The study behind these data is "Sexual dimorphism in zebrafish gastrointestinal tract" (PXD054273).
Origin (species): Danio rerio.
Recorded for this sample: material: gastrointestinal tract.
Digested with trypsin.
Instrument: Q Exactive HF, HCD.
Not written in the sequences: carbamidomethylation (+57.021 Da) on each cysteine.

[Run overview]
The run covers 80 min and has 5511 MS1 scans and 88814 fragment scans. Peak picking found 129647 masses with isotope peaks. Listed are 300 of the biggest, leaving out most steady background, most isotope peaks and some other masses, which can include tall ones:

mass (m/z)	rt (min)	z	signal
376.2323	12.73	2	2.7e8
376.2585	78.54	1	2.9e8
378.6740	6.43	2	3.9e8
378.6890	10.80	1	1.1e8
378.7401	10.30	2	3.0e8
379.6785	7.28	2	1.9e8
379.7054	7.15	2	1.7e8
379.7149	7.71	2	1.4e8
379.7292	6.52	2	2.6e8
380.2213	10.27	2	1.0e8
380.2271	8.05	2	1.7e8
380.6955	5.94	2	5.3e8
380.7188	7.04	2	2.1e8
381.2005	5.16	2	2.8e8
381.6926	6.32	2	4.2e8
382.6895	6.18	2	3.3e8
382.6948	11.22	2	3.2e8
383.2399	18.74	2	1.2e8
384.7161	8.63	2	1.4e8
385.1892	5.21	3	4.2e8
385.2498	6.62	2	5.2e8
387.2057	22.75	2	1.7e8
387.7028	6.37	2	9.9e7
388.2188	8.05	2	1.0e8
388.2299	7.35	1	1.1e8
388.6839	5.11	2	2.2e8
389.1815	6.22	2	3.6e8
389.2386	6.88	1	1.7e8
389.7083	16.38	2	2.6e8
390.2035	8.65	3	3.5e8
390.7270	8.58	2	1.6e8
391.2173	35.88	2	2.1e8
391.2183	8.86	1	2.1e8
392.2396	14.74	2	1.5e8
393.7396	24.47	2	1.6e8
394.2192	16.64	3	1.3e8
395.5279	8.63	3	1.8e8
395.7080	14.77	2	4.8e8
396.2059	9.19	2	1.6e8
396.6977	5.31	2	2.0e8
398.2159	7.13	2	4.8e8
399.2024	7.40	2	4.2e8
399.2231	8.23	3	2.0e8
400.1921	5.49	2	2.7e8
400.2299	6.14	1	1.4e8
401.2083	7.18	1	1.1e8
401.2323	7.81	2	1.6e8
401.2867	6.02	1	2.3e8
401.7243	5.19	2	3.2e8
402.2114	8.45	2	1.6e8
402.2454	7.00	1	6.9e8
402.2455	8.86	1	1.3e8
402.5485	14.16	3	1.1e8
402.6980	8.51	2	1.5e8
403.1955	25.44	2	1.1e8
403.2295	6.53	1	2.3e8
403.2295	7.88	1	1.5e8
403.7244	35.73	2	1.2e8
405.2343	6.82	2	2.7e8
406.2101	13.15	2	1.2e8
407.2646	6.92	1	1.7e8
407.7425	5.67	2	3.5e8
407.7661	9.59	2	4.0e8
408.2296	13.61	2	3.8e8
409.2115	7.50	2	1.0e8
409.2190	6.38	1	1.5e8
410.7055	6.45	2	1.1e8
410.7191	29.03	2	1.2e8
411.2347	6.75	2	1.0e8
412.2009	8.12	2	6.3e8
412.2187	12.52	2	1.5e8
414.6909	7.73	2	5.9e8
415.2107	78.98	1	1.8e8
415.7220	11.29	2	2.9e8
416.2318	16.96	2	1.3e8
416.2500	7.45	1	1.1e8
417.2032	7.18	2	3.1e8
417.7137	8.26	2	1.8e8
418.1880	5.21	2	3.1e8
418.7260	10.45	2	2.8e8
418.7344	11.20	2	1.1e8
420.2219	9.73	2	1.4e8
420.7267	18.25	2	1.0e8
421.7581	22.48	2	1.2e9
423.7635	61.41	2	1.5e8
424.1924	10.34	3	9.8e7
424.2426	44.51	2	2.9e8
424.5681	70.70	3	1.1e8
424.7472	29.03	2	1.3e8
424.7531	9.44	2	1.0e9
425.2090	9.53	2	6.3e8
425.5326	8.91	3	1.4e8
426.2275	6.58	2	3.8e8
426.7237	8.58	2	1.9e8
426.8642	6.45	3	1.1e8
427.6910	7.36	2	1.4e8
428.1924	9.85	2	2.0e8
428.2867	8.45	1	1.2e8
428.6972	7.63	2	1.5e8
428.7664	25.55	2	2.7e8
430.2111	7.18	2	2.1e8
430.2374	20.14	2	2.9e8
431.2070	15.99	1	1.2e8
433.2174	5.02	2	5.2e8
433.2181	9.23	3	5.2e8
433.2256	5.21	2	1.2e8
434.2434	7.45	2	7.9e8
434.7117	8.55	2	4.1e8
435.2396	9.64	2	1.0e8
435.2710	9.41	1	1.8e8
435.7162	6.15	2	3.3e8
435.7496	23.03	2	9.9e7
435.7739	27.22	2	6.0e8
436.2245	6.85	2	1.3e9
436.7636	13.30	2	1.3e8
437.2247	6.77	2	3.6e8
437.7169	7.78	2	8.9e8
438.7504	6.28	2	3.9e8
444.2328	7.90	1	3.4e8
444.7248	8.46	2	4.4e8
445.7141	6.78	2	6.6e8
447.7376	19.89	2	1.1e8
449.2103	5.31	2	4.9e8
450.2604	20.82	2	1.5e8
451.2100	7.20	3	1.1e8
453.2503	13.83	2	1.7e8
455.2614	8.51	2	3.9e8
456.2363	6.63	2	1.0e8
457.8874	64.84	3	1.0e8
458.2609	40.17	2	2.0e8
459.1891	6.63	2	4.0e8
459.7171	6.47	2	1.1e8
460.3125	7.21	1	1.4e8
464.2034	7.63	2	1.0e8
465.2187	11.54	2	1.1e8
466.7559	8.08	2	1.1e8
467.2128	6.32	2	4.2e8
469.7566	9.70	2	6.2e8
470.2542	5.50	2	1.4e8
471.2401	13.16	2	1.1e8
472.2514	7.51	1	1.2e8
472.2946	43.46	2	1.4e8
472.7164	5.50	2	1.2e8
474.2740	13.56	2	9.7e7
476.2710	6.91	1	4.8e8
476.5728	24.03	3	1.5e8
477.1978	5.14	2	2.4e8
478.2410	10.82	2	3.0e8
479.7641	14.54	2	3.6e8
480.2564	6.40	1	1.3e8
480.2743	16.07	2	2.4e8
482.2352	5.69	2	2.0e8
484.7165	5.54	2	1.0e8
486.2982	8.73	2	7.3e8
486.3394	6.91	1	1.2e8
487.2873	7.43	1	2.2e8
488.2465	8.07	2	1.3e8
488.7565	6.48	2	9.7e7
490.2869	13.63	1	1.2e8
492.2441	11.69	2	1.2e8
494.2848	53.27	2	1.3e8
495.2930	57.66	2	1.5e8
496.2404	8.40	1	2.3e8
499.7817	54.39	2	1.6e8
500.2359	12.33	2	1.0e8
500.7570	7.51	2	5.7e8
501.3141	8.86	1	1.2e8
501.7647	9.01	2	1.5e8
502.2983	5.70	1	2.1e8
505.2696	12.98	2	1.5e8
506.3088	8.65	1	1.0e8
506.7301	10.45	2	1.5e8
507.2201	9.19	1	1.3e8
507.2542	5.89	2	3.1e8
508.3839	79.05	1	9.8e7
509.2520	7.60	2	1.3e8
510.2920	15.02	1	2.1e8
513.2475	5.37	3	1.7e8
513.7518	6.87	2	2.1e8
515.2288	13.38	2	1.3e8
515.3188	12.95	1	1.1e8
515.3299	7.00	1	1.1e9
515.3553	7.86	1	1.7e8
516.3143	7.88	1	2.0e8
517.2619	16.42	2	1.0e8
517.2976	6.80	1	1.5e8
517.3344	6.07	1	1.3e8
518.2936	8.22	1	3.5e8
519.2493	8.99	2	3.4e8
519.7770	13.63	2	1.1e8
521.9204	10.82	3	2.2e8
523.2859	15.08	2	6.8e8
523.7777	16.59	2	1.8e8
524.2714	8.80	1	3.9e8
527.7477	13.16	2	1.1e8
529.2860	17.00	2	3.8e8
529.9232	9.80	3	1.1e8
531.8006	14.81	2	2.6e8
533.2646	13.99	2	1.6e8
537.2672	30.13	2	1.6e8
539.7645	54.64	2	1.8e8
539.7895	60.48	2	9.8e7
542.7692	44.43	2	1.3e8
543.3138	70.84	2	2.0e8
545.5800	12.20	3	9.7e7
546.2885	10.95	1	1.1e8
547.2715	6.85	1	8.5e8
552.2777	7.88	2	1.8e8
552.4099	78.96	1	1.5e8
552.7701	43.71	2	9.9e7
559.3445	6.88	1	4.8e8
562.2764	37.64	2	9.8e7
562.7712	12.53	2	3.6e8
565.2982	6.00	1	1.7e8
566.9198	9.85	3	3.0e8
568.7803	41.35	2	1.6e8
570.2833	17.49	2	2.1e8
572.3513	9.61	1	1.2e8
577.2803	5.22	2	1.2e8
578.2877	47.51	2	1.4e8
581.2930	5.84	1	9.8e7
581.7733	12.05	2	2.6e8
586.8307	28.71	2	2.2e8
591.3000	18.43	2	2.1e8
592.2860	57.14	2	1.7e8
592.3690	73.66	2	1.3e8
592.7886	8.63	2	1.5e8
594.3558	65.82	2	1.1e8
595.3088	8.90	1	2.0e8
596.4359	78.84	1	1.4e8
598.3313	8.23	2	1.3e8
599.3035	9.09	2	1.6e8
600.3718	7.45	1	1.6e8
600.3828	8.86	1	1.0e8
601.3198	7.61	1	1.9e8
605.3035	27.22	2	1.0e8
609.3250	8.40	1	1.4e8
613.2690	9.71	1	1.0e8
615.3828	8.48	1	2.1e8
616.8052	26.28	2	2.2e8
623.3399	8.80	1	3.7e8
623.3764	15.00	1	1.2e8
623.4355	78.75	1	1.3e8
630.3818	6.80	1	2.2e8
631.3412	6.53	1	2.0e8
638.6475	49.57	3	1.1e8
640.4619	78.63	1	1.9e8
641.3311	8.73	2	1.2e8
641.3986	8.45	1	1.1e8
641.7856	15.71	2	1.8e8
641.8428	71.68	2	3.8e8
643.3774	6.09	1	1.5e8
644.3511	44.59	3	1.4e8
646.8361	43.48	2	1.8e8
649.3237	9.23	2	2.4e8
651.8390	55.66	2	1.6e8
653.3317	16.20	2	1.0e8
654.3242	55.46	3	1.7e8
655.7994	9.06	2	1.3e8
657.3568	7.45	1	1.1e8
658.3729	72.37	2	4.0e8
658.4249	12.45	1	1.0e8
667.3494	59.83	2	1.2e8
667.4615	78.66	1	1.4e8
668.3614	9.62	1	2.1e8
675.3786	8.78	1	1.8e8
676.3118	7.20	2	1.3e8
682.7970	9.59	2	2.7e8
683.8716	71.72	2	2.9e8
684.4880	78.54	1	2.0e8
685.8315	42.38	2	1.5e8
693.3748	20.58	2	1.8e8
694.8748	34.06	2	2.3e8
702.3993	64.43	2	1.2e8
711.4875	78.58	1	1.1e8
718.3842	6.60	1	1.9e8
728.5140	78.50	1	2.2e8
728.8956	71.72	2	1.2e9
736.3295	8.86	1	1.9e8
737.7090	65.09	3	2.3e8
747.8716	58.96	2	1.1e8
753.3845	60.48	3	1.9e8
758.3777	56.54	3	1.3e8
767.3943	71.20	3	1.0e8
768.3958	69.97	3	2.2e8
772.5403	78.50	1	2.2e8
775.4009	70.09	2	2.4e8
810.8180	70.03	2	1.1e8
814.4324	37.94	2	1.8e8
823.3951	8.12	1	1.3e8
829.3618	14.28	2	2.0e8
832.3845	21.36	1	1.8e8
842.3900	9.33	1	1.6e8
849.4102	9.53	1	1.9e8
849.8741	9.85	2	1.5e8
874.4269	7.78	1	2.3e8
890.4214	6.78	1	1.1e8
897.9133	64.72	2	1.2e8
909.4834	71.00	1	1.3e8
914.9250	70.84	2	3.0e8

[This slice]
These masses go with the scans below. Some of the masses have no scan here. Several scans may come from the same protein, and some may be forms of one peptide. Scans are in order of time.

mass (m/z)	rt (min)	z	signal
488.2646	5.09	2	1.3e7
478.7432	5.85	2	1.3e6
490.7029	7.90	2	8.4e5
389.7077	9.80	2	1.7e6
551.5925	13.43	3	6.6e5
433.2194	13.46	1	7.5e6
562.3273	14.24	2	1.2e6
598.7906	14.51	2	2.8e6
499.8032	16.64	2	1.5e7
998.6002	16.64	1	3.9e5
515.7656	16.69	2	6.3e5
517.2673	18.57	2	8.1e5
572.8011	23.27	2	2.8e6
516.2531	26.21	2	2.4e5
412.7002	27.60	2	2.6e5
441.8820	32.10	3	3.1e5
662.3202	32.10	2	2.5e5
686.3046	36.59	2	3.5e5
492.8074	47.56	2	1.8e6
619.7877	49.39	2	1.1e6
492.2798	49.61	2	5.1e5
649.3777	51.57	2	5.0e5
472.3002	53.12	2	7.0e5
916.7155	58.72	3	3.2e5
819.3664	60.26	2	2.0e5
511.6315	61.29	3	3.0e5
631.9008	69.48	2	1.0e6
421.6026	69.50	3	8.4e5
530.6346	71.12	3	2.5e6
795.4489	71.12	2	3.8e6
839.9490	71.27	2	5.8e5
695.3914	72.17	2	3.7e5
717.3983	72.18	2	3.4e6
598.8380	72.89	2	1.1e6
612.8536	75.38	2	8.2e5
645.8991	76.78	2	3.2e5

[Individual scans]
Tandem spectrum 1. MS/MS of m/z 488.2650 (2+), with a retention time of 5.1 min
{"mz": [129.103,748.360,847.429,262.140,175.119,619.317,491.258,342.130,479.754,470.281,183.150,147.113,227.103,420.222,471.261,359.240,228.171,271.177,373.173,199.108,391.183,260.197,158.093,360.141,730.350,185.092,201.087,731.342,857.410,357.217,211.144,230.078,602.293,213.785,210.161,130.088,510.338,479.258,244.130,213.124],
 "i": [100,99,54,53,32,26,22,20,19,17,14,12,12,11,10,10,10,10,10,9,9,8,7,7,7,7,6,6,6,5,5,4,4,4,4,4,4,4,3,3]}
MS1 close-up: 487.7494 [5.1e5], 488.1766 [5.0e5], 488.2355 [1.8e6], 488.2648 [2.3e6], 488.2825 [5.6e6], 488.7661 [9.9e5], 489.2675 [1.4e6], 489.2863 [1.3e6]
Peak labels: y1-17 158.09; y1 175.12; b2-18 210.16; b2-17 211.14; b2 228.17; b3 357.22; y4 420.22; precursor-18^2+ 479.26; precursor-17^2+ 479.75; y5 491.26; y6-17 602.29; y6 619.32; y7-18 730.35; y7 748.36; y8 847.43
Candidate peptides:
* KVEQASSAR: near certain
Protein: Unconventional myosin-VI (myo6a, A0A8M9PH95)

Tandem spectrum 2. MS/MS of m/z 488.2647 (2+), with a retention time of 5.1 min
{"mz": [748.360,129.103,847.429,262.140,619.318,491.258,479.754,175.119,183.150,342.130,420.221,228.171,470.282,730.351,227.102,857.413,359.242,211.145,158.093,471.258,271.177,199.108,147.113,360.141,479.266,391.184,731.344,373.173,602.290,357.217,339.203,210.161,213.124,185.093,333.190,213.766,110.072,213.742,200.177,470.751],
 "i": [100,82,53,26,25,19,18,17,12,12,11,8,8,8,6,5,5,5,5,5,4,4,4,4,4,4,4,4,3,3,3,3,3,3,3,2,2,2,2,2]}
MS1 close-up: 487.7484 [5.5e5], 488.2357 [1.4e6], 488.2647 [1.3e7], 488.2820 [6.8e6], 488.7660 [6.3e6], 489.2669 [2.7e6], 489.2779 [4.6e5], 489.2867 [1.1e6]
Same precursor as scan 1 and at about the same time. The peaks in common include that scan's b2, b3, y1, y4, y5, y6, y7 and y8.
Peak labels: y1-17 158.09; y1 175.12; a2 200.18; b2-18 210.16; b2-17 211.15; b2 228.17; y3 333.19; b3-18 339.20; b3 357.22; y4 420.22; precursor-17^2+ 479.75; y5 491.26; y6-17 602.29; y6 619.32; y7-18 730.35; y7 748.36; y8 847.43
Candidate peptides:
* KVEQASSAR: near certain
Protein: Unconventional myosin-VI (myo6a, A0A8M9PH95)

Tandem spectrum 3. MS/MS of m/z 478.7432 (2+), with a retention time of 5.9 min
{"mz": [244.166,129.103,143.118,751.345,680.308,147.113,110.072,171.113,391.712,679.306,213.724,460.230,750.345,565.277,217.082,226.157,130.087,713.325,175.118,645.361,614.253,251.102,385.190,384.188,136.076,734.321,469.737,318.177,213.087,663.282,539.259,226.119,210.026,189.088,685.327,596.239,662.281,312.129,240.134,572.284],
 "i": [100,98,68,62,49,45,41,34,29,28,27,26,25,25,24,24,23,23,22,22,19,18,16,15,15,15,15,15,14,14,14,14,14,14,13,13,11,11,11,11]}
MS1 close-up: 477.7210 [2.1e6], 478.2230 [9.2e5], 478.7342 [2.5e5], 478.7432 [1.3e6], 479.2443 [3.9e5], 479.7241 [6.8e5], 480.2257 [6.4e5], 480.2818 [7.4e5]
Peak labels: Imm-H 110.07; y1-18 129.10; y1-17 130.09; y1 147.11; y2-18 226.16; y2 244.17; b3 312.13; y8^2+ 391.71; precursor-18^2+ 469.74; b7-18 596.24; b7 614.25; y7 645.36; a8 685.33; b8 713.33
Candidate peptides:
* SSHSASGVPK: very likely
Protein: vitamin-K-epoxide reductase (warfarin-sensitive) (vkorc1, E7F6X2)

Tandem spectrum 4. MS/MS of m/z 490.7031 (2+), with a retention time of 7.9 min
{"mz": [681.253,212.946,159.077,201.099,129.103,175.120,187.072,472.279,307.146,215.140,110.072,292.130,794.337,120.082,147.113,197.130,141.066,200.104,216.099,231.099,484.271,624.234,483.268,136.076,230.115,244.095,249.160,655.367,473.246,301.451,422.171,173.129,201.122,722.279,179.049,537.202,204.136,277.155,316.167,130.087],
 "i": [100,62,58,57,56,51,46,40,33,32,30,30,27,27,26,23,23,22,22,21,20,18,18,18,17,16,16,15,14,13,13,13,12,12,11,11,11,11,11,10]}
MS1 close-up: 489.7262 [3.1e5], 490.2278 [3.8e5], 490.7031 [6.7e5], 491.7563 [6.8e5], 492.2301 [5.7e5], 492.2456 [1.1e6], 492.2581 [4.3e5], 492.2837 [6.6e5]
Peak labels: y1-18 129.10; y1-17 130.09; y1 147.11; a2 159.08; b2 187.07; y2 307.15; y3 422.17; y4 537.20; y5 624.23; y6 681.25; y7 794.34
Candidate peptides:
* GEIGSDDCK: near certain
Protein: Voltage-gated chloride channel TMC4 (tmc4, A0ACD6B5K0)

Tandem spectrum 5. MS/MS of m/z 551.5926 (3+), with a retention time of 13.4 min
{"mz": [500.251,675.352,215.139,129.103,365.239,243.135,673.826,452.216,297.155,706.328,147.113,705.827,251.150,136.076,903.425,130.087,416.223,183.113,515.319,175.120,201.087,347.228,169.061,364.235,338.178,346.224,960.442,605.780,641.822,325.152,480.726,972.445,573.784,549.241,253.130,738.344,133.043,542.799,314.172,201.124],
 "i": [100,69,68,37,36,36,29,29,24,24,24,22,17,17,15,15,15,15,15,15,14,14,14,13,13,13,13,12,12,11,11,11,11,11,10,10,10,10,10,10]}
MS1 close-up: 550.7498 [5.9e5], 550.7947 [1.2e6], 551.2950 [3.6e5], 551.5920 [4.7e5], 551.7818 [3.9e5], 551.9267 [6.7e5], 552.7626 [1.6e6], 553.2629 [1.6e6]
Peak labels: y1 175.12; a2 215.14; b2 243.14; b3 314.17; b9-17^2+ 500.25; y9^2+ 549.24; y10-64^2+ 573.78; y10^2+ 605.78; y12-64^2+ 673.83; y12^2+ 705.83; y12^2+ 13C 706.33
Candidate peptides:
* LEAEIANM[Oxidation]KDEM[Oxidation]AR: very likely
Protein: Desmin b (desmb, Q05AI8)

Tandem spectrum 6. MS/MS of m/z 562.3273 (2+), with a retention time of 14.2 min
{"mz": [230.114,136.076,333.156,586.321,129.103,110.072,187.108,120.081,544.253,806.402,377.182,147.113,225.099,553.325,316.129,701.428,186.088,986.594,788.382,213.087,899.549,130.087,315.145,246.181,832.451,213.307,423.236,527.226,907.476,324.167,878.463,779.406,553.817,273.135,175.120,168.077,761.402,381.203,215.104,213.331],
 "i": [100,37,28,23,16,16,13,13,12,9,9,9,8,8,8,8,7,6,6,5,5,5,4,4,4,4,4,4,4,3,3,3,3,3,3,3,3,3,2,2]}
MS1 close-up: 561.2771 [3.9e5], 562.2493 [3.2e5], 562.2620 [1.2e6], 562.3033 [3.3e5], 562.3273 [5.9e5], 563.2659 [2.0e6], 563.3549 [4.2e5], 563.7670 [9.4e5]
Peak labels: Imm-H 110.07; y1-18 129.10; y1-17 130.09; y1 147.11; b2 225.10; y2 246.18; b3 324.17; b8-18^2+ 381.20; b4 423.24; precursor-18^2+ 553.33; precursor-17^2+ 553.82; y7 701.43; b8-18 761.40; b8 779.41; y9 899.55; y10 986.59
Candidate peptides:
* HSVVPTSAVVK: near certain
Protein: Beta-galactosidase (glb1, Q56A50)

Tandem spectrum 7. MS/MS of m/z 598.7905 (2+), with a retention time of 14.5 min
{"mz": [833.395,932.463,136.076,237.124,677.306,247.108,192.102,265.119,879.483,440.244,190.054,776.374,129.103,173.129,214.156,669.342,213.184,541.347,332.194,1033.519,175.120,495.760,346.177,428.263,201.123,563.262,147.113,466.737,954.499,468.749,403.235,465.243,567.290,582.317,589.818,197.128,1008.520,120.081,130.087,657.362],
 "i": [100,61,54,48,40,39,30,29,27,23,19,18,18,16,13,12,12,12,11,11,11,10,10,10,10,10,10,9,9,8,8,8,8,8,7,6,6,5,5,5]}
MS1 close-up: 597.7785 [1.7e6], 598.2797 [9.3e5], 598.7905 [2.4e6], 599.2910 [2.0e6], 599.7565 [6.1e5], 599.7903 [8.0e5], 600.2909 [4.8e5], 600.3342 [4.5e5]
Peak labels: y1-18 129.10; y1-17 130.09; Imm-Y 136.08; y1 147.11; int(TV-28) 173.13; int(TV) 201.12; a2 237.12; b2-18 247.11; b2 265.12; y3 332.19; b3-18 346.18; y4 403.24; y9^2+ 466.74; y5 563.26; y6 677.31; y7 776.37; y8 833.40; y9 932.46; y10 1033.52
Candidate peptides:
* YTVGVNCAGQK: near certain
Protein: Apical endosomal glycoprotein isoform X1 (si:dkey-11o18.5, A0AC58IAD6)

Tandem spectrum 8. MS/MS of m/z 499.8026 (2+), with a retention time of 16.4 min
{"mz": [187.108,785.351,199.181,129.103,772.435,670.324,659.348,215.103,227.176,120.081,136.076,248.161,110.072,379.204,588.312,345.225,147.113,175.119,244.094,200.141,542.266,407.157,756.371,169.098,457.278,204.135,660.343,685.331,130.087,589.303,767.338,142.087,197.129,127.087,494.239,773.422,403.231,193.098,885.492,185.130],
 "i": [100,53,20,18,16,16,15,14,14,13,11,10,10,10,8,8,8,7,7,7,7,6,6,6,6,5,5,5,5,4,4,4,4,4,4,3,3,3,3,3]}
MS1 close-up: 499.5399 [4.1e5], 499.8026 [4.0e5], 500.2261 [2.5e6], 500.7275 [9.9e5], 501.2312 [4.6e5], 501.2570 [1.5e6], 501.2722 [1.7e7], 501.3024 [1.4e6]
Peak labels: y1-18 129.10; y1-17 130.09; y1 147.11; int(IA) 185.13; y2-17 187.11; a2 199.18; y2 204.14; b2 227.18; y5 403.23; y7 588.31; y8 659.35; y9 772.44
Candidate peptides:
* ILIAGQAGAGK: near certain
Protein: Interferon-induced protein 44 (ifi44a8, A0A8M1PZX7)
Further peaks fit a co-eluting peptide: DVDGAYMTK, charge 2, m/z 500.23; its peaks: b2 215.10; y2 248.16; y3 379.20; y4 542.27; y6 670.32; y7 785.35

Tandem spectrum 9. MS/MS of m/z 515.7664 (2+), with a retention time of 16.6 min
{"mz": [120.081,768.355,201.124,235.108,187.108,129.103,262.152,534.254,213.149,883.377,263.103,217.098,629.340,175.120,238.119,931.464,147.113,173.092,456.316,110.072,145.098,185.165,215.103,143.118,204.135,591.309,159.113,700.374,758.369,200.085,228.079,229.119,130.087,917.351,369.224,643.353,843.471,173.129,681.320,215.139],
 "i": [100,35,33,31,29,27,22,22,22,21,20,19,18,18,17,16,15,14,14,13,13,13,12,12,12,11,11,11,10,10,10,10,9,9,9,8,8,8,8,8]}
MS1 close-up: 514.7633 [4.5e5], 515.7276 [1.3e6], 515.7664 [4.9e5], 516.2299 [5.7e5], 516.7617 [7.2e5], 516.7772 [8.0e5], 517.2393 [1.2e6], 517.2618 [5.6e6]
Peak labels: y1-18 129.10; y1-17 130.09; y1 147.11; a2 187.11; b2 215.10; y4 456.32; y8 931.46
Candidate peptides:
* VDEACPLVK: very likely
Protein: Interferon-induced protein 44 (ifi44a8, A0A8M1PZX7)
Further peaks fit a co-eluting peptide: FDSFSNEGK, charge 2, m/z 515.73; its peaks: y2 204.14; b2 263.10; y5 534.25; y6 681.32; y7 768.36; y8 883.38

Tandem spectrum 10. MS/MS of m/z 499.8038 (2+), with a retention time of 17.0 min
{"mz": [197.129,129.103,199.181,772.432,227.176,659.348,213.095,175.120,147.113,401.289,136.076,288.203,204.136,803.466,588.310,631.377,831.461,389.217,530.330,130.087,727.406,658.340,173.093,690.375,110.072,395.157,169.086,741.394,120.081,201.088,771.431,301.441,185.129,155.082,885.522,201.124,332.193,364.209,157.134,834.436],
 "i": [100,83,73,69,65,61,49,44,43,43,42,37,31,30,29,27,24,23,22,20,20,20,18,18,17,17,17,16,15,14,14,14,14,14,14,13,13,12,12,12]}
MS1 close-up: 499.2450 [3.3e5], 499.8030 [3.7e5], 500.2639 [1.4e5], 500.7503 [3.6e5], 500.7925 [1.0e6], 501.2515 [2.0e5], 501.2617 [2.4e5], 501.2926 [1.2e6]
The same precursor as scan 8. The peaks in common include that scan's b2, y1, y2, y7, y8 and y9.
Peak labels: y1-18 129.10; y1-17 130.09; y1 147.11; a2 199.18; y2 204.14; b2 227.18; y4 332.19; y7 588.31; y8 659.35; y9 772.43; y10 885.52
Candidate peptides:
* ILIAGQAGAGK: near certain
Protein: Interferon-induced protein 44 (ifi44a8, A0A8M1PZX7)

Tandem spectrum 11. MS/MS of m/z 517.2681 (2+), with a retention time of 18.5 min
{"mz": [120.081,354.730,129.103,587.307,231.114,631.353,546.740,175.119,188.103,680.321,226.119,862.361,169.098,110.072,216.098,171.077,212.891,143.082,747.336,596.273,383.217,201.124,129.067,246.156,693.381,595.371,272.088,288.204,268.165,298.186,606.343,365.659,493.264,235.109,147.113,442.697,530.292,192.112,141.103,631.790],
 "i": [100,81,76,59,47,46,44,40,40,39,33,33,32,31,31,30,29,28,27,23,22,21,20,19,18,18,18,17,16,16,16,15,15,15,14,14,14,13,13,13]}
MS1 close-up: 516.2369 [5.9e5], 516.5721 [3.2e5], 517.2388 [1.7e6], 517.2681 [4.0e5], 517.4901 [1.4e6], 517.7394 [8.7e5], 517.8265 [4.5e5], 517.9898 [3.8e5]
Peak labels: y1 175.12; b3-18 272.09; y2 288.20; y5 631.35
Candidate peptides:
* DSSITQNLR: likely
Protein: DNA-dependent protein kinase catalytic subunit (prkdc, E7F4J7), if the peptide is right

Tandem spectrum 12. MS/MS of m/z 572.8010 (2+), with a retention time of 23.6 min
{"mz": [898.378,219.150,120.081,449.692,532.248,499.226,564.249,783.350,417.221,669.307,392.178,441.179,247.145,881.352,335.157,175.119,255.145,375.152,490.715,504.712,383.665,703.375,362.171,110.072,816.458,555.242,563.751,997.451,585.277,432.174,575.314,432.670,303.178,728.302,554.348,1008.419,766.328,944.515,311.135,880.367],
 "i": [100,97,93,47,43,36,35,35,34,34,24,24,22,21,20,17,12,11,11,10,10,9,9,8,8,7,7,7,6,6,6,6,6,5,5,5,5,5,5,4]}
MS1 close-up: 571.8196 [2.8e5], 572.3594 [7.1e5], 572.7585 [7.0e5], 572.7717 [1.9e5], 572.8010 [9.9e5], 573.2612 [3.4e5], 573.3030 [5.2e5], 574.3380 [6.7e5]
Peak labels: y1 175.12; b4-18 311.14; y5 575.31; y6 703.38; y7 816.46; y9 944.52
Candidate peptides:
* EAGALQDTIAR: very likely
Protein: Desmin b (desmb, Q05AI8)

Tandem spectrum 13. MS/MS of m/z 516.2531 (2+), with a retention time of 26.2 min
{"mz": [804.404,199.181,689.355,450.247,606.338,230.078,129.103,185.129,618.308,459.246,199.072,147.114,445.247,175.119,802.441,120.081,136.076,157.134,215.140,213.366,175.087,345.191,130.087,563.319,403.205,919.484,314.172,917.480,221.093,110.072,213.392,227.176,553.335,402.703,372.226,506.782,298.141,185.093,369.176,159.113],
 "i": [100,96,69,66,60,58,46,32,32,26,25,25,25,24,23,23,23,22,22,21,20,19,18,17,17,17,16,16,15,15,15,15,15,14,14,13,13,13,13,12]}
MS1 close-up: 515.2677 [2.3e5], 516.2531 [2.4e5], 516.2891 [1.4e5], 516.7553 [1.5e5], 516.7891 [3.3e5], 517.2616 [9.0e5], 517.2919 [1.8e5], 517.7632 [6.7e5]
Peak labels: y1-18 129.10; y1-17 130.09; y1 147.11; b2 230.08; y5 618.31; y6 689.36; y7 802.44
Candidate peptides:
* DNLADDLQK: near certain
Protein: Desmin b (desmb, Q05AI8)

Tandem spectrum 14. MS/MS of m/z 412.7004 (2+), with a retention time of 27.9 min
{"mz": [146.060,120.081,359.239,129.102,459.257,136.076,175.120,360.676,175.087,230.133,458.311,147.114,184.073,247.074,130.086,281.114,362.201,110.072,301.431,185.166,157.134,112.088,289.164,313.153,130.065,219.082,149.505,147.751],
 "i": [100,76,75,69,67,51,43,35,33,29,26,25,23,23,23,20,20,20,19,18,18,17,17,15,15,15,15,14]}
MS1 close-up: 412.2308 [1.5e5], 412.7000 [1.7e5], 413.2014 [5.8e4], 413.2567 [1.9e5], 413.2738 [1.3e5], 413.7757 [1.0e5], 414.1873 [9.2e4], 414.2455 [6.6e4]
Peak labels: none
Candidate peptides: none found

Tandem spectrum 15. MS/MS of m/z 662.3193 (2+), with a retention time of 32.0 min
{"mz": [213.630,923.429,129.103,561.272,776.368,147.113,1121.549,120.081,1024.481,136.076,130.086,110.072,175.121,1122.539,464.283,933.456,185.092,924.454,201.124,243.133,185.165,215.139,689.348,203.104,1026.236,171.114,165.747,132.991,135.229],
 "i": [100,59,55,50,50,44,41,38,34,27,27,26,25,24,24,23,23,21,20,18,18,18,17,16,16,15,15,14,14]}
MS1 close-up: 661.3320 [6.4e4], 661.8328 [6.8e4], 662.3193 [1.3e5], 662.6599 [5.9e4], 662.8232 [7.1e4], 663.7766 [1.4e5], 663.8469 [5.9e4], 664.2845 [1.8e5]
Peak labels: Imm-H 110.07; Imm-F 120.08; Imm-Y 136.08; y1 175.12; b2-18 185.09; b2 203.10; y9^2+ 561.27; y5 689.35; y6 776.37; y7 923.43; y8 1024.48; y9 1121.55
Candidate peptides:
* TTPTFSVDYHR: near certain
Protein: Beta-galactosidase (glb1, Q56A50)

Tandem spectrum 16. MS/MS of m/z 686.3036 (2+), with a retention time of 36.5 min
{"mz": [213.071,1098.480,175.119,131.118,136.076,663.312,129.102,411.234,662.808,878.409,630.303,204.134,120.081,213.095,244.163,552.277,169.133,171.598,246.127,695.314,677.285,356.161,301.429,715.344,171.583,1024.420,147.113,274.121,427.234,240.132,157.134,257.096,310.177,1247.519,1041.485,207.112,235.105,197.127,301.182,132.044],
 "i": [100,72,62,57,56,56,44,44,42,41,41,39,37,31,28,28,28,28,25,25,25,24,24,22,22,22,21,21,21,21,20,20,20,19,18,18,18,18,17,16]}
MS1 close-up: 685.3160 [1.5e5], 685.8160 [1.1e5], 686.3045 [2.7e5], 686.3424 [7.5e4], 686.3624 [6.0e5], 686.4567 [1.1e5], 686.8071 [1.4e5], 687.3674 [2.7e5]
Peak labels: y1-18 129.10; Imm-Y 136.08; y1 147.11; a2 246.13; b2 274.12; y2 310.18; y4 552.28; y5 715.34; y6 878.41; y7 1041.49; y8 1098.48
Candidate peptides:
* LCGYYYNQYK: near certain
Protein: Voltage-gated chloride channel TMC4 (tmc4, A0ACD6B5K0)

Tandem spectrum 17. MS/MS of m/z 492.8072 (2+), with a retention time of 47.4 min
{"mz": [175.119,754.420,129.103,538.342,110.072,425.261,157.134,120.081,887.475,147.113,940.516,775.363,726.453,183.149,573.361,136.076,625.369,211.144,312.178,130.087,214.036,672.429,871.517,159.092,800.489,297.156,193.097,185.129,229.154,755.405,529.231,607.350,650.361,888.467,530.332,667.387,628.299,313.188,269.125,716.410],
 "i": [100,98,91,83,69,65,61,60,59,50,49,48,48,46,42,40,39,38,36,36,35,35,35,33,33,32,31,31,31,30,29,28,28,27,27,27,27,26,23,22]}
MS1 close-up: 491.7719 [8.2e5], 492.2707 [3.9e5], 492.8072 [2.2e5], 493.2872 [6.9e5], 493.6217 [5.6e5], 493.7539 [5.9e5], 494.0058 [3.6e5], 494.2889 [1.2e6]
Peak labels: y1-18 129.10; y1-17 130.09; y1 147.11; a2 157.13; b2 185.13; y5 573.36; y7 800.49
Candidate peptides:
* LANLLAELK: near certain
Protein: Pleckstrin homology-like domain family B member 1 (phldb2b, A0A8M9PXY1)

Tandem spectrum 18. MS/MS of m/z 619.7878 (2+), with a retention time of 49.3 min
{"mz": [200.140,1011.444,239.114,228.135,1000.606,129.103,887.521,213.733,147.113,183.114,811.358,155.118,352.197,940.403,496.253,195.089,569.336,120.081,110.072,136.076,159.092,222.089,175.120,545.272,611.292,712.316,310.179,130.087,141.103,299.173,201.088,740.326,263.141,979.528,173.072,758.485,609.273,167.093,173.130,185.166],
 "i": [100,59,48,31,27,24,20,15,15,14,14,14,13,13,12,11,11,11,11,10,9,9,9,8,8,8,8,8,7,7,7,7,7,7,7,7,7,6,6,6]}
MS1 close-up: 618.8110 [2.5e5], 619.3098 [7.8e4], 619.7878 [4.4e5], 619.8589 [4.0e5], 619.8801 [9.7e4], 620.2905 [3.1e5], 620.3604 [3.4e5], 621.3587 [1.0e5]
Peak labels: y1-18 129.10; y1-17 130.09; Imm-Y 136.08; y1 147.11; Imm-W 159.09; a2 200.14; int(AE) 201.09; b2 228.14; b3 299.17; y2 310.18; y3 496.25; y4 611.29; y5 740.33; y6 811.36; y7 940.40; y8 1011.44
Candidate peptides:
* NIAEAEDWYK: near certain
Protein: Desmin b (desmb, Q05AI8)
Further peaks fit a co-eluting peptide: THIETVINALK, charge 2, m/z 619.86; its peaks: b2 239.11; b3 352.20; y8 887.52; b9 979.53; y9 1000.61

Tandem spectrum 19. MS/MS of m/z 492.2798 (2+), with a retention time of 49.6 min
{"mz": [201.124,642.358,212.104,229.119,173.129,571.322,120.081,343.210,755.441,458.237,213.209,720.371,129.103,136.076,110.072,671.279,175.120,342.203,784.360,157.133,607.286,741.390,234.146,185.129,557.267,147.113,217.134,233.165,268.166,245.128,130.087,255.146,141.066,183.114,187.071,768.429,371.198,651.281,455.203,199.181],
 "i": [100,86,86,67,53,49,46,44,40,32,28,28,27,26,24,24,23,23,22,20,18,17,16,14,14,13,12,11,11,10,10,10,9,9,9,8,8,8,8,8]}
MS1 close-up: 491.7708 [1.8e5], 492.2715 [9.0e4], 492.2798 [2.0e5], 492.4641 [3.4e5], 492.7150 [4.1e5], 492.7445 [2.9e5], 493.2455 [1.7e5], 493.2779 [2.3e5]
Peak labels: int(LA-28) 157.13; y1 175.12; int(LA) 185.13; int(DA) 187.07; a2 201.12; b2 229.12; y2-17 255.15; b3 342.20; y3 343.21; y4 458.24; y5 571.32; y6 642.36; y7 755.44
Candidate peptides:
* DLLAIDAPR: near certain
Protein: Insulin-degrading enzyme (ide, A0A8M2BGX2)

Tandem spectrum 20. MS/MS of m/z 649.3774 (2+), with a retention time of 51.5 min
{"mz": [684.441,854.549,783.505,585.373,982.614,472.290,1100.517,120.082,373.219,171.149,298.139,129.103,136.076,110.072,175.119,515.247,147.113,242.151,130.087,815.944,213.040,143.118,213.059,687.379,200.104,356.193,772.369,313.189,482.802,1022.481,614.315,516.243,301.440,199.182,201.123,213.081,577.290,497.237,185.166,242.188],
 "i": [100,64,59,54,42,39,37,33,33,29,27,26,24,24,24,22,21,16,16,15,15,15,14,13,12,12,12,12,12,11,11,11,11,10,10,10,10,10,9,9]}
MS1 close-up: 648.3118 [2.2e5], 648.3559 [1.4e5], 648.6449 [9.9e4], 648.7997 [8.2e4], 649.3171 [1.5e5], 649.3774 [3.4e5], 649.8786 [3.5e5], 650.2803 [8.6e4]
Peak labels: y1 175.12; int(QA) 200.10; int(SI) 201.12; int(IQ) 242.15; b3-18 298.14; int(IQA) 313.19; y3-17 356.19; y3 373.22; y4 472.29; y9-18^2+ 482.80; b5-18 497.24; b5 515.25; y5 585.37; b6 614.32; y6 684.44; y7 783.51; y8 854.55; y9 982.61
Candidate peptides:
* DSIQAVVIVPTR: near certain
Protein: Probable ATP-dependent RNA helicase DDX6 (ddx6, A0AC58HUN9)

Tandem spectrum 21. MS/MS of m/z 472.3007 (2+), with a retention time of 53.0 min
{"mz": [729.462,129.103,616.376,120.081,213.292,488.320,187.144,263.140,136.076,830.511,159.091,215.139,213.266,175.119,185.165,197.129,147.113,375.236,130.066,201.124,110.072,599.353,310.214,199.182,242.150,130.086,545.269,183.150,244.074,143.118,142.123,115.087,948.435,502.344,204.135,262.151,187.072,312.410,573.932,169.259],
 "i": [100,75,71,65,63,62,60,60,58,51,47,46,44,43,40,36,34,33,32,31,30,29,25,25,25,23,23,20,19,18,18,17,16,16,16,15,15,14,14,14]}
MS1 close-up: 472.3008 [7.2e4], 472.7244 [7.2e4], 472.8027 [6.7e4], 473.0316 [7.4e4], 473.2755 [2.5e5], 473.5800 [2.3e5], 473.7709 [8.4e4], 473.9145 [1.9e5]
Peak labels: y1 175.12; a2 187.14; b2-18 197.13; b2 215.14; y2 262.15; b3-18 310.21; y3 375.24; y4 488.32; y5-17 599.35; y5 616.38; y6 729.46; y7 830.51
Candidate peptides:
* LTLQLISR: near certain
Protein: Conserved oligomeric Golgi complex subunit 2 (cog2, Q7ZUD7)

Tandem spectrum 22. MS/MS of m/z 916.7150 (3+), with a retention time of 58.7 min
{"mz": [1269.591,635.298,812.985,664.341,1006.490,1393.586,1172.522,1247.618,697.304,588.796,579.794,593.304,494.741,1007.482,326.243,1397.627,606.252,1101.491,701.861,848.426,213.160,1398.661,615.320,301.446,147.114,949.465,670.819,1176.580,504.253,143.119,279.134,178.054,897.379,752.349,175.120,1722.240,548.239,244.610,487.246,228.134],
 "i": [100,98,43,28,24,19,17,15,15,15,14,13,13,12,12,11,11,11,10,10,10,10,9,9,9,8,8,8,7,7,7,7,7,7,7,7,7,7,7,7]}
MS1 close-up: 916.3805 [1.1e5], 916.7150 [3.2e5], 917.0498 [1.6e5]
Peak labels: none
Candidate peptides: none found

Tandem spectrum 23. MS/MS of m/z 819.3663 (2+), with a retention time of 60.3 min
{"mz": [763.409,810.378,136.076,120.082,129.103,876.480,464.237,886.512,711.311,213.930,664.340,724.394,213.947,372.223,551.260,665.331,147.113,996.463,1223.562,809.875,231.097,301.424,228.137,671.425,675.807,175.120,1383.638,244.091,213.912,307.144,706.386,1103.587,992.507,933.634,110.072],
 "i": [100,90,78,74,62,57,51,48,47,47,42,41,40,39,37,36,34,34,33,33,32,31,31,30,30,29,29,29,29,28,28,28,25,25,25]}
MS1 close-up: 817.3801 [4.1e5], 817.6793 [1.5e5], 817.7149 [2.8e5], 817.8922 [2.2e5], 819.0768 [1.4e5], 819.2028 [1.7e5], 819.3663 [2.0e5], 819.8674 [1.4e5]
Peak labels: Imm-F 120.08; y1-18 129.10; y1 147.11; b2 231.10; y2 307.14; y10^2+ 675.81; y5 711.31; y6 810.38; y7 996.46
Candidate peptides:
* TEGPQEWVFQECK: near certain
Protein: Insulin-degrading enzyme (ide, A0A8M2BGX2)

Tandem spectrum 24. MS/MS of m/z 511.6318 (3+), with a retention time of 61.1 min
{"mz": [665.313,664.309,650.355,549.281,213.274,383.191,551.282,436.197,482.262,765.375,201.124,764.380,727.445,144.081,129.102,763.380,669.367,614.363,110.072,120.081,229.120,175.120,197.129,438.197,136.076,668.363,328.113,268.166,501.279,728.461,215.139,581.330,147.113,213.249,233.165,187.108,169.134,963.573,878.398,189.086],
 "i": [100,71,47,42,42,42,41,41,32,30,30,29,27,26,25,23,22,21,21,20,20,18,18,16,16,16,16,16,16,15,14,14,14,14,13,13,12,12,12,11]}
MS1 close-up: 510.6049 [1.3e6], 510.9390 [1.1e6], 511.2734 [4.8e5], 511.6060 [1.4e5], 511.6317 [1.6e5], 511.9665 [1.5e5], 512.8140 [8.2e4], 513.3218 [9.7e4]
Peak labels: Imm-H 110.07; y1 175.12; a2 201.12; b2 229.12; y5 501.28; y6 614.36; y7 727.45; y9 963.57
Candidate peptides:
* LDEIVHVIIATPGR: very likely
Protein: a variant or close relative of Probable ATP-dependent RNA helicase DDX6 (ddx6, A0AC58HUN9)

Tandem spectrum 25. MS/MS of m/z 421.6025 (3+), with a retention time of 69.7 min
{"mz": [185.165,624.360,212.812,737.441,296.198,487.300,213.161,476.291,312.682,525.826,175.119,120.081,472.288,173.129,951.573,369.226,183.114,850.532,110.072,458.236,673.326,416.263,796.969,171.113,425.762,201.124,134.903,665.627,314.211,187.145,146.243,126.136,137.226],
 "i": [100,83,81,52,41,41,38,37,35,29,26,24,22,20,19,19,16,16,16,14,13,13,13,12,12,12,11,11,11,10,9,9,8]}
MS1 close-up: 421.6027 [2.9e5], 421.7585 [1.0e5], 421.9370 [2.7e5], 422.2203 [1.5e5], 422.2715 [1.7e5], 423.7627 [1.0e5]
Peak labels: Imm-H 110.07; int(VT-28) 173.13; y1 175.12; int(VT-18) 183.11; a2 185.17; int(VT) 201.12; b2 213.16; int(LVT-18) 296.20; y5^2+ 312.68; int(LVT) 314.21; y6^2+ 369.23; y3 416.26; y8^2+ 476.29; y4 487.30; y9^2+ 525.83; y5 624.36; y6 737.44; y7 850.53; y8 951.57
Candidate peptides:
* VLVTLLHALQR: near certain
Protein: Acat2 protein (acat2, Q7ZU18)

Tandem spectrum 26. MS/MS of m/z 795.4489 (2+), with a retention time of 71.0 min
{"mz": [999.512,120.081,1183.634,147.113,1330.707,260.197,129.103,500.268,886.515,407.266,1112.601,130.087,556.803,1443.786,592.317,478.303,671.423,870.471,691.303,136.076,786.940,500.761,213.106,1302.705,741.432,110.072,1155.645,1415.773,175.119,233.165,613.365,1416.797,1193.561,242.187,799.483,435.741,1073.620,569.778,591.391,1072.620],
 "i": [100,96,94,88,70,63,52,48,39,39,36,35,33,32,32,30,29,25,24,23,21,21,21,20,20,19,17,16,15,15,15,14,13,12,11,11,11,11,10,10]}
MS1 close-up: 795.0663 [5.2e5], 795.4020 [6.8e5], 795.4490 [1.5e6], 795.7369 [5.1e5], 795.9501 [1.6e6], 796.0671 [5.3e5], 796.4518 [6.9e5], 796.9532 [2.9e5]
Peak labels: Imm-F 120.08; y1-18 129.10; y1-17 130.09; y1 147.11; y2-18 242.19; y2 260.20; y3 407.27; b7^2+ 435.74; y4 478.30; b9^2+ 556.80; y5 591.39; b10^2+ 592.32; b5 613.37; b6 741.43; precursor-17^2+ 786.94; b7 870.47; b8 999.51; y9-18 1072.62; y9-18 13C 1073.62; b9 1112.60; a10 1155.65; b10 1183.63; y11-18 1302.71; b11 1330.71; y12-18 1415.77; b12 1443.79
Candidate peptides:
* RIETLQEEIAFLK: near certain
Protein: Desmin b (desmb, Q05AI8)

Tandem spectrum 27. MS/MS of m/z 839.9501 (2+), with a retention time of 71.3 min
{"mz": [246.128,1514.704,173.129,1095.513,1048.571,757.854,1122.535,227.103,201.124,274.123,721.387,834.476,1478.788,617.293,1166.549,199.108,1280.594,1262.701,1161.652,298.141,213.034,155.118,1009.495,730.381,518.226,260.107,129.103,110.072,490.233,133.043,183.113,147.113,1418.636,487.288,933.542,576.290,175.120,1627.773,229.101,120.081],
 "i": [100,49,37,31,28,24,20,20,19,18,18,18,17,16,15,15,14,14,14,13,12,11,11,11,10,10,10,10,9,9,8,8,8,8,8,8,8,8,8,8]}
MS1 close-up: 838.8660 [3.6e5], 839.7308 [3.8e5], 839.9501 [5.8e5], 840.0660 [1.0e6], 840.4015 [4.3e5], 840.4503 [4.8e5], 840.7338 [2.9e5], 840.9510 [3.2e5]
Peak labels: Imm-F 120.08; y1-18 129.10; y1 147.11; a2 173.13; b2-18 183.11; b2 201.12; y5 487.29; y7 721.39; y8 834.48; y9 933.54; y10 1048.57; y11 1161.65; y12 1262.70; y14 1478.79
Candidate peptides:
* TVSETLDVLSFSGPVK: near certain
Protein: Beta-galactosidase (glb1, Q56A50)

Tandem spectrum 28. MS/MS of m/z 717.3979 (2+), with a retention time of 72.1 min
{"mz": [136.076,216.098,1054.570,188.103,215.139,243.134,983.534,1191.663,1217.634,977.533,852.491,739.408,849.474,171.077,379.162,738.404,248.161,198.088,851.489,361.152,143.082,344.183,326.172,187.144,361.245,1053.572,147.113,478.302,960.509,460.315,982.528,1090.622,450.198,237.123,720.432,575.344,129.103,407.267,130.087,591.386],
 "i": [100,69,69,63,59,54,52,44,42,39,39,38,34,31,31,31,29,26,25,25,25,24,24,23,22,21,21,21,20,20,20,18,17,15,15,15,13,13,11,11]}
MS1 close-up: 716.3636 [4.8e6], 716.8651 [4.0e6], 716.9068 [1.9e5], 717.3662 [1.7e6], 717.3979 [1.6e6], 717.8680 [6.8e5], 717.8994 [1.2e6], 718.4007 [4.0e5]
Compared with scan 26, this peptide measures about 156.10 Da lighter. The peaks in common include scan 26's y1, y3, y4 and y5.
Peak labels: y1-18 129.10; y1-17 130.09; y1 147.11; a2 215.14; b2 243.13; b3-18 326.17; b3 344.18; y3 407.27; y4 478.30; y5 591.39; y6 720.43; y7 849.47; y8-17 960.51; y8 977.53; y9 1090.62; y10 1191.66
Candidate peptides:
* IETLQEEIAFLK: near certain
Protein: Desmin b (desmb, Q05AI8)
Further peaks fit a co-eluting peptide: NTYAMLYDVITK, charge 2, m/z 716.36; its peaks: b2 216.10; y2 248.16; y3 361.25; b3 379.16; b4 450.20; y4 460.32; y5 575.34; y6 738.40; y7 851.49; y8 982.53; y9 1053.57

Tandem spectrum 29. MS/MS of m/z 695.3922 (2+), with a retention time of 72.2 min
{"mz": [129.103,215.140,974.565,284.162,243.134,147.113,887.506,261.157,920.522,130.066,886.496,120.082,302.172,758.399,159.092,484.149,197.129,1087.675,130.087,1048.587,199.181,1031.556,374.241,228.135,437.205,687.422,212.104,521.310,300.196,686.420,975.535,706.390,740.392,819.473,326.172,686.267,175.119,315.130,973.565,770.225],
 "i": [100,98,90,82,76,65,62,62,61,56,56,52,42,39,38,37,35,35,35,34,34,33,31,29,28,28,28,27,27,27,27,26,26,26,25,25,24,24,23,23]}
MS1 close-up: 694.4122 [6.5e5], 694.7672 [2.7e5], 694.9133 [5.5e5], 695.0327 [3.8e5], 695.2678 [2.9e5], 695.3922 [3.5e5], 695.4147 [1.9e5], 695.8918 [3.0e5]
Peak labels: Imm-F 120.08; y1-18 129.10; y1-17 130.09; y1 147.11; a2 215.14; b2 243.13; y2 261.16; y3 374.24; y4 521.31; y6 706.39; y7 819.47; y8 920.52; y9-17 1031.56; y9 1048.59
Candidate peptides:
* ELVQTLNAFLNK: near certain
Protein: DNA-dependent protein kinase catalytic subunit (prkdc, E7F4J7)

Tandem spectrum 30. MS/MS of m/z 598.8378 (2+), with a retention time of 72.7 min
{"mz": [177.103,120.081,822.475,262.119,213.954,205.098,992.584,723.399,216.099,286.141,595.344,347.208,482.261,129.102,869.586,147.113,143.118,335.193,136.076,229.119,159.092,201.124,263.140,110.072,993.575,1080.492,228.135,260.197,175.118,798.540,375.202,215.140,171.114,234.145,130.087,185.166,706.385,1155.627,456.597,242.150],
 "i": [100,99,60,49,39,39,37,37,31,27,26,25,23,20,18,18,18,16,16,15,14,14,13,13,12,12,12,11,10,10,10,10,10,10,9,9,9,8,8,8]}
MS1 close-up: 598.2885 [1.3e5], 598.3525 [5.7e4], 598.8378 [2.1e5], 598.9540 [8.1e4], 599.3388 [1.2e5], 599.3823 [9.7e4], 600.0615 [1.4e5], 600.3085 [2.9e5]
Peak labels: Imm-F 120.08; y1-18 129.10; y1-17 130.09; int(GL-28) 143.12; y1 147.11; int(GL) 171.11; a2 177.10; b2 205.10; int(VQ) 228.14; y2 234.15; int(QI) 242.15; b3 262.12; y3 335.19; a4 347.21; b4 375.20; y4 482.26; y5 595.34; y6-17 706.39; y6 723.40; y7 822.48; y9 992.58
Candidate peptides:
* GFGLVQIFTSK: near certain
Protein: vitamin-K-epoxide reductase (warfarin-sensitive) (vkorc1, E7F6X2)

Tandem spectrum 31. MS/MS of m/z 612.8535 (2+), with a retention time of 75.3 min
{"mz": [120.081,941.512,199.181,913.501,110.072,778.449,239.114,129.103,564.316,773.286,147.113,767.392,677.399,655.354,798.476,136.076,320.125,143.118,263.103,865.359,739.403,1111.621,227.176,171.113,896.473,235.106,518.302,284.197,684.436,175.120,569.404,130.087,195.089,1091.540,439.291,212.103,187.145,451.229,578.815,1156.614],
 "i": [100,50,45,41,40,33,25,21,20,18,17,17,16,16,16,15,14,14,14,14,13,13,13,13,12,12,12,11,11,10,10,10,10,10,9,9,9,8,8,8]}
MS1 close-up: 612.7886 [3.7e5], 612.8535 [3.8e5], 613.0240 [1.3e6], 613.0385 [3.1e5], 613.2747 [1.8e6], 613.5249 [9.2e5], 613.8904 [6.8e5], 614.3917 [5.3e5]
Peak labels: Imm-F 120.08; Imm-Y 136.08; a2 143.12; b2 171.11; y1 175.12; int(IL-28) 199.18; int(IL) 227.18; b3 284.20; y3 451.23; y4 564.32; y5 677.40; y6 778.45; y7 941.51; y9 1111.62
Candidate peptides:
* LGIYTILFER: near certain
Protein: Mitochondrial 2-oxoglutarate/malate carrier protein (slc25a11, Q6IQ89)

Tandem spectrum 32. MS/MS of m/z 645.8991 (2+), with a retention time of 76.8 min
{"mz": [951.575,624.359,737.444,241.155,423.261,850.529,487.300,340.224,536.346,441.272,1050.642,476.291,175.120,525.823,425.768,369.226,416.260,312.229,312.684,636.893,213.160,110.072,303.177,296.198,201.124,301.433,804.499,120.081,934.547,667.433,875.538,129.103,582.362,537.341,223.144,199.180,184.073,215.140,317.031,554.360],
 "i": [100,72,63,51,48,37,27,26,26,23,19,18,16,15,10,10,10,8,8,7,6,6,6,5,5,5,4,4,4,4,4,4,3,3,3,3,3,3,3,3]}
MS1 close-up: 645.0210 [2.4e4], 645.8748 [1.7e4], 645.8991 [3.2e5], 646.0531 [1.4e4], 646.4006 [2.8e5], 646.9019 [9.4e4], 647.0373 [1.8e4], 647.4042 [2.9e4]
Compared with scan 25, the neutral mass is about 28.00 Da heavier. Shared peaks include scan 25's y5, y5^2+, y6, y6^2+, y7, y8, y8^2+ and y9^2+. Moved by the same mass: scan 25's b2 to 241.16.
Peak labels: Imm-H 110.07; y1 175.12; int(VT) 201.12; a2 213.16; int(TL) 215.14; b2-18 223.14; b2 241.16; y2 303.18; a3 312.23; y5^2+ 312.68; b3 340.22; y6^2+ 369.23; y3 416.26; b4-18 423.26; y7^2+ 425.77; b4 441.27; y8^2+ 476.29; y4 487.30; y9^2+ 525.82; b5-18 536.35; b5 554.36; y10^2+ 582.36; y5 624.36; precursor-18^2+ 636.89; y6 737.44; b7 804.50; y7 850.53; b8 875.54; y8-17 934.55; y8 951.58; y9 1050.64
Candidate peptides:
* [Formyl]-VLVTLLHALQR: very likely
Protein: Acat2 protein (acat2, Q7ZU18)

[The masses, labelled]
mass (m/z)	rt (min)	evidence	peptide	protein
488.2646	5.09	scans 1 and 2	KVEQASSAR	myo6a
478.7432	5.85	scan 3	SSHSASGVPK	vkorc1
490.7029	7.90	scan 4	GEIGSDDCK	tmc4
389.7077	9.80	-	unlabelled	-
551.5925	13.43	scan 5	LEAEIANM[Oxidation]KDEM[Oxidation]AR	desmb
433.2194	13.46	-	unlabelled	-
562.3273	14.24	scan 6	HSVVPTSAVVK	glb1
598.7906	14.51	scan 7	YTVGVNCAGQK	si:dkey-11o18.5
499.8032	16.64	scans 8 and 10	ILIAGQAGAGK	ifi44a8
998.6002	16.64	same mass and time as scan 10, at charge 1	ILIAGQAGAGK	ifi44a8
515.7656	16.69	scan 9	VDEACPLVK	ifi44a8
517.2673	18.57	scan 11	DSSITQNLR (uncertain)	prkdc, if the peptide is right
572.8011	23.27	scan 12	EAGALQDTIAR	desmb
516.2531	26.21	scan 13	DNLADDLQK	desmb
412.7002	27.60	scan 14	unlabelled	-
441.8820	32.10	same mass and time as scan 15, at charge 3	TTPTFSVDYHR	glb1
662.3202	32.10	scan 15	TTPTFSVDYHR	glb1
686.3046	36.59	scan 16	LCGYYYNQYK	tmc4
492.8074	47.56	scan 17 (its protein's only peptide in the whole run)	LANLLAELK	phldb2b (rests on one peptide)
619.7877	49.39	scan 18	NIAEAEDWYK	desmb
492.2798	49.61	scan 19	DLLAIDAPR	ide
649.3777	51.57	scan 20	DSIQAVVIVPTR	ddx6
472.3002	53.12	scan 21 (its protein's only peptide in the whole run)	LTLQLISR	cog2 (rests on one peptide)
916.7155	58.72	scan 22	unlabelled	-
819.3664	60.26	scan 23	TEGPQEWVFQECK	ide
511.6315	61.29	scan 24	LDEIVHVIIATPGR	a variant or close relative of ddx6
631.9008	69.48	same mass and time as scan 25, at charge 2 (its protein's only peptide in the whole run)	VLVTLLHALQR	acat2 (rests on one peptide)
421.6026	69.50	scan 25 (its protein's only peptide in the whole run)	VLVTLLHALQR	acat2 (rests on one peptide)
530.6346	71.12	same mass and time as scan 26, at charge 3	RIETLQEEIAFLK	desmb
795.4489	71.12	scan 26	RIETLQEEIAFLK	desmb
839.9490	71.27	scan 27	TVSETLDVLSFSGPVK	glb1
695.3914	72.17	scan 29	ELVQTLNAFLNK	prkdc
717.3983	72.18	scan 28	IETLQEEIAFLK	desmb
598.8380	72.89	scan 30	GFGLVQIFTSK	vkorc1
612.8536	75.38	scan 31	LGIYTILFER	slc25a11
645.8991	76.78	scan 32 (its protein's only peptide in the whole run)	[Formyl]-VLVTLLHALQR	acat2 (rests on one peptide)

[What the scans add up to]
- Scans 3 and 30: 2 peptides of vitamin-K-epoxide reductase (warfarin-sensitive) (vkorc1, E7F6X2). These scans cover residues 2-11 and 67-77 of its 171 residues.
- Scans 4 and 16: 2 peptides of Voltage-gated chloride channel TMC4 (tmc4, A0ACD6B5K0). These scans cover residues 437-455 of its 732 residues.
- Scans 5, 12, 13, 18, 26 and 28: 6 peptides of Desmin b (desmb, Q05AI8). These scans cover residues 183-191, 230-242, 290-299 and 361-385 of its 474 residues.
- Scans 6, 15 and 27: 3 peptides of Beta-galactosidase (glb1, Q56A50). These scans cover residues 22-32, 275-285 and 378-393 of its 651 residues.
- Scans 8, 9 and 10: 2 peptides of Interferon-induced protein 44 (ifi44a8, A0A8M1PZX7). These scans cover residues 57-67 and 218-226 of its 297 residues.
- Scans 19 and 23: 2 peptides of Insulin-degrading enzyme (ide, A0A8M2BGX2). These scans cover residues 382-394 and 921-929 of its 998 residues.
- Scans 20 and 24: 2 peptides of Probable ATP-dependent RNA helicase DDX6 (ddx6, A0AC58HUN9) or of its close relatives.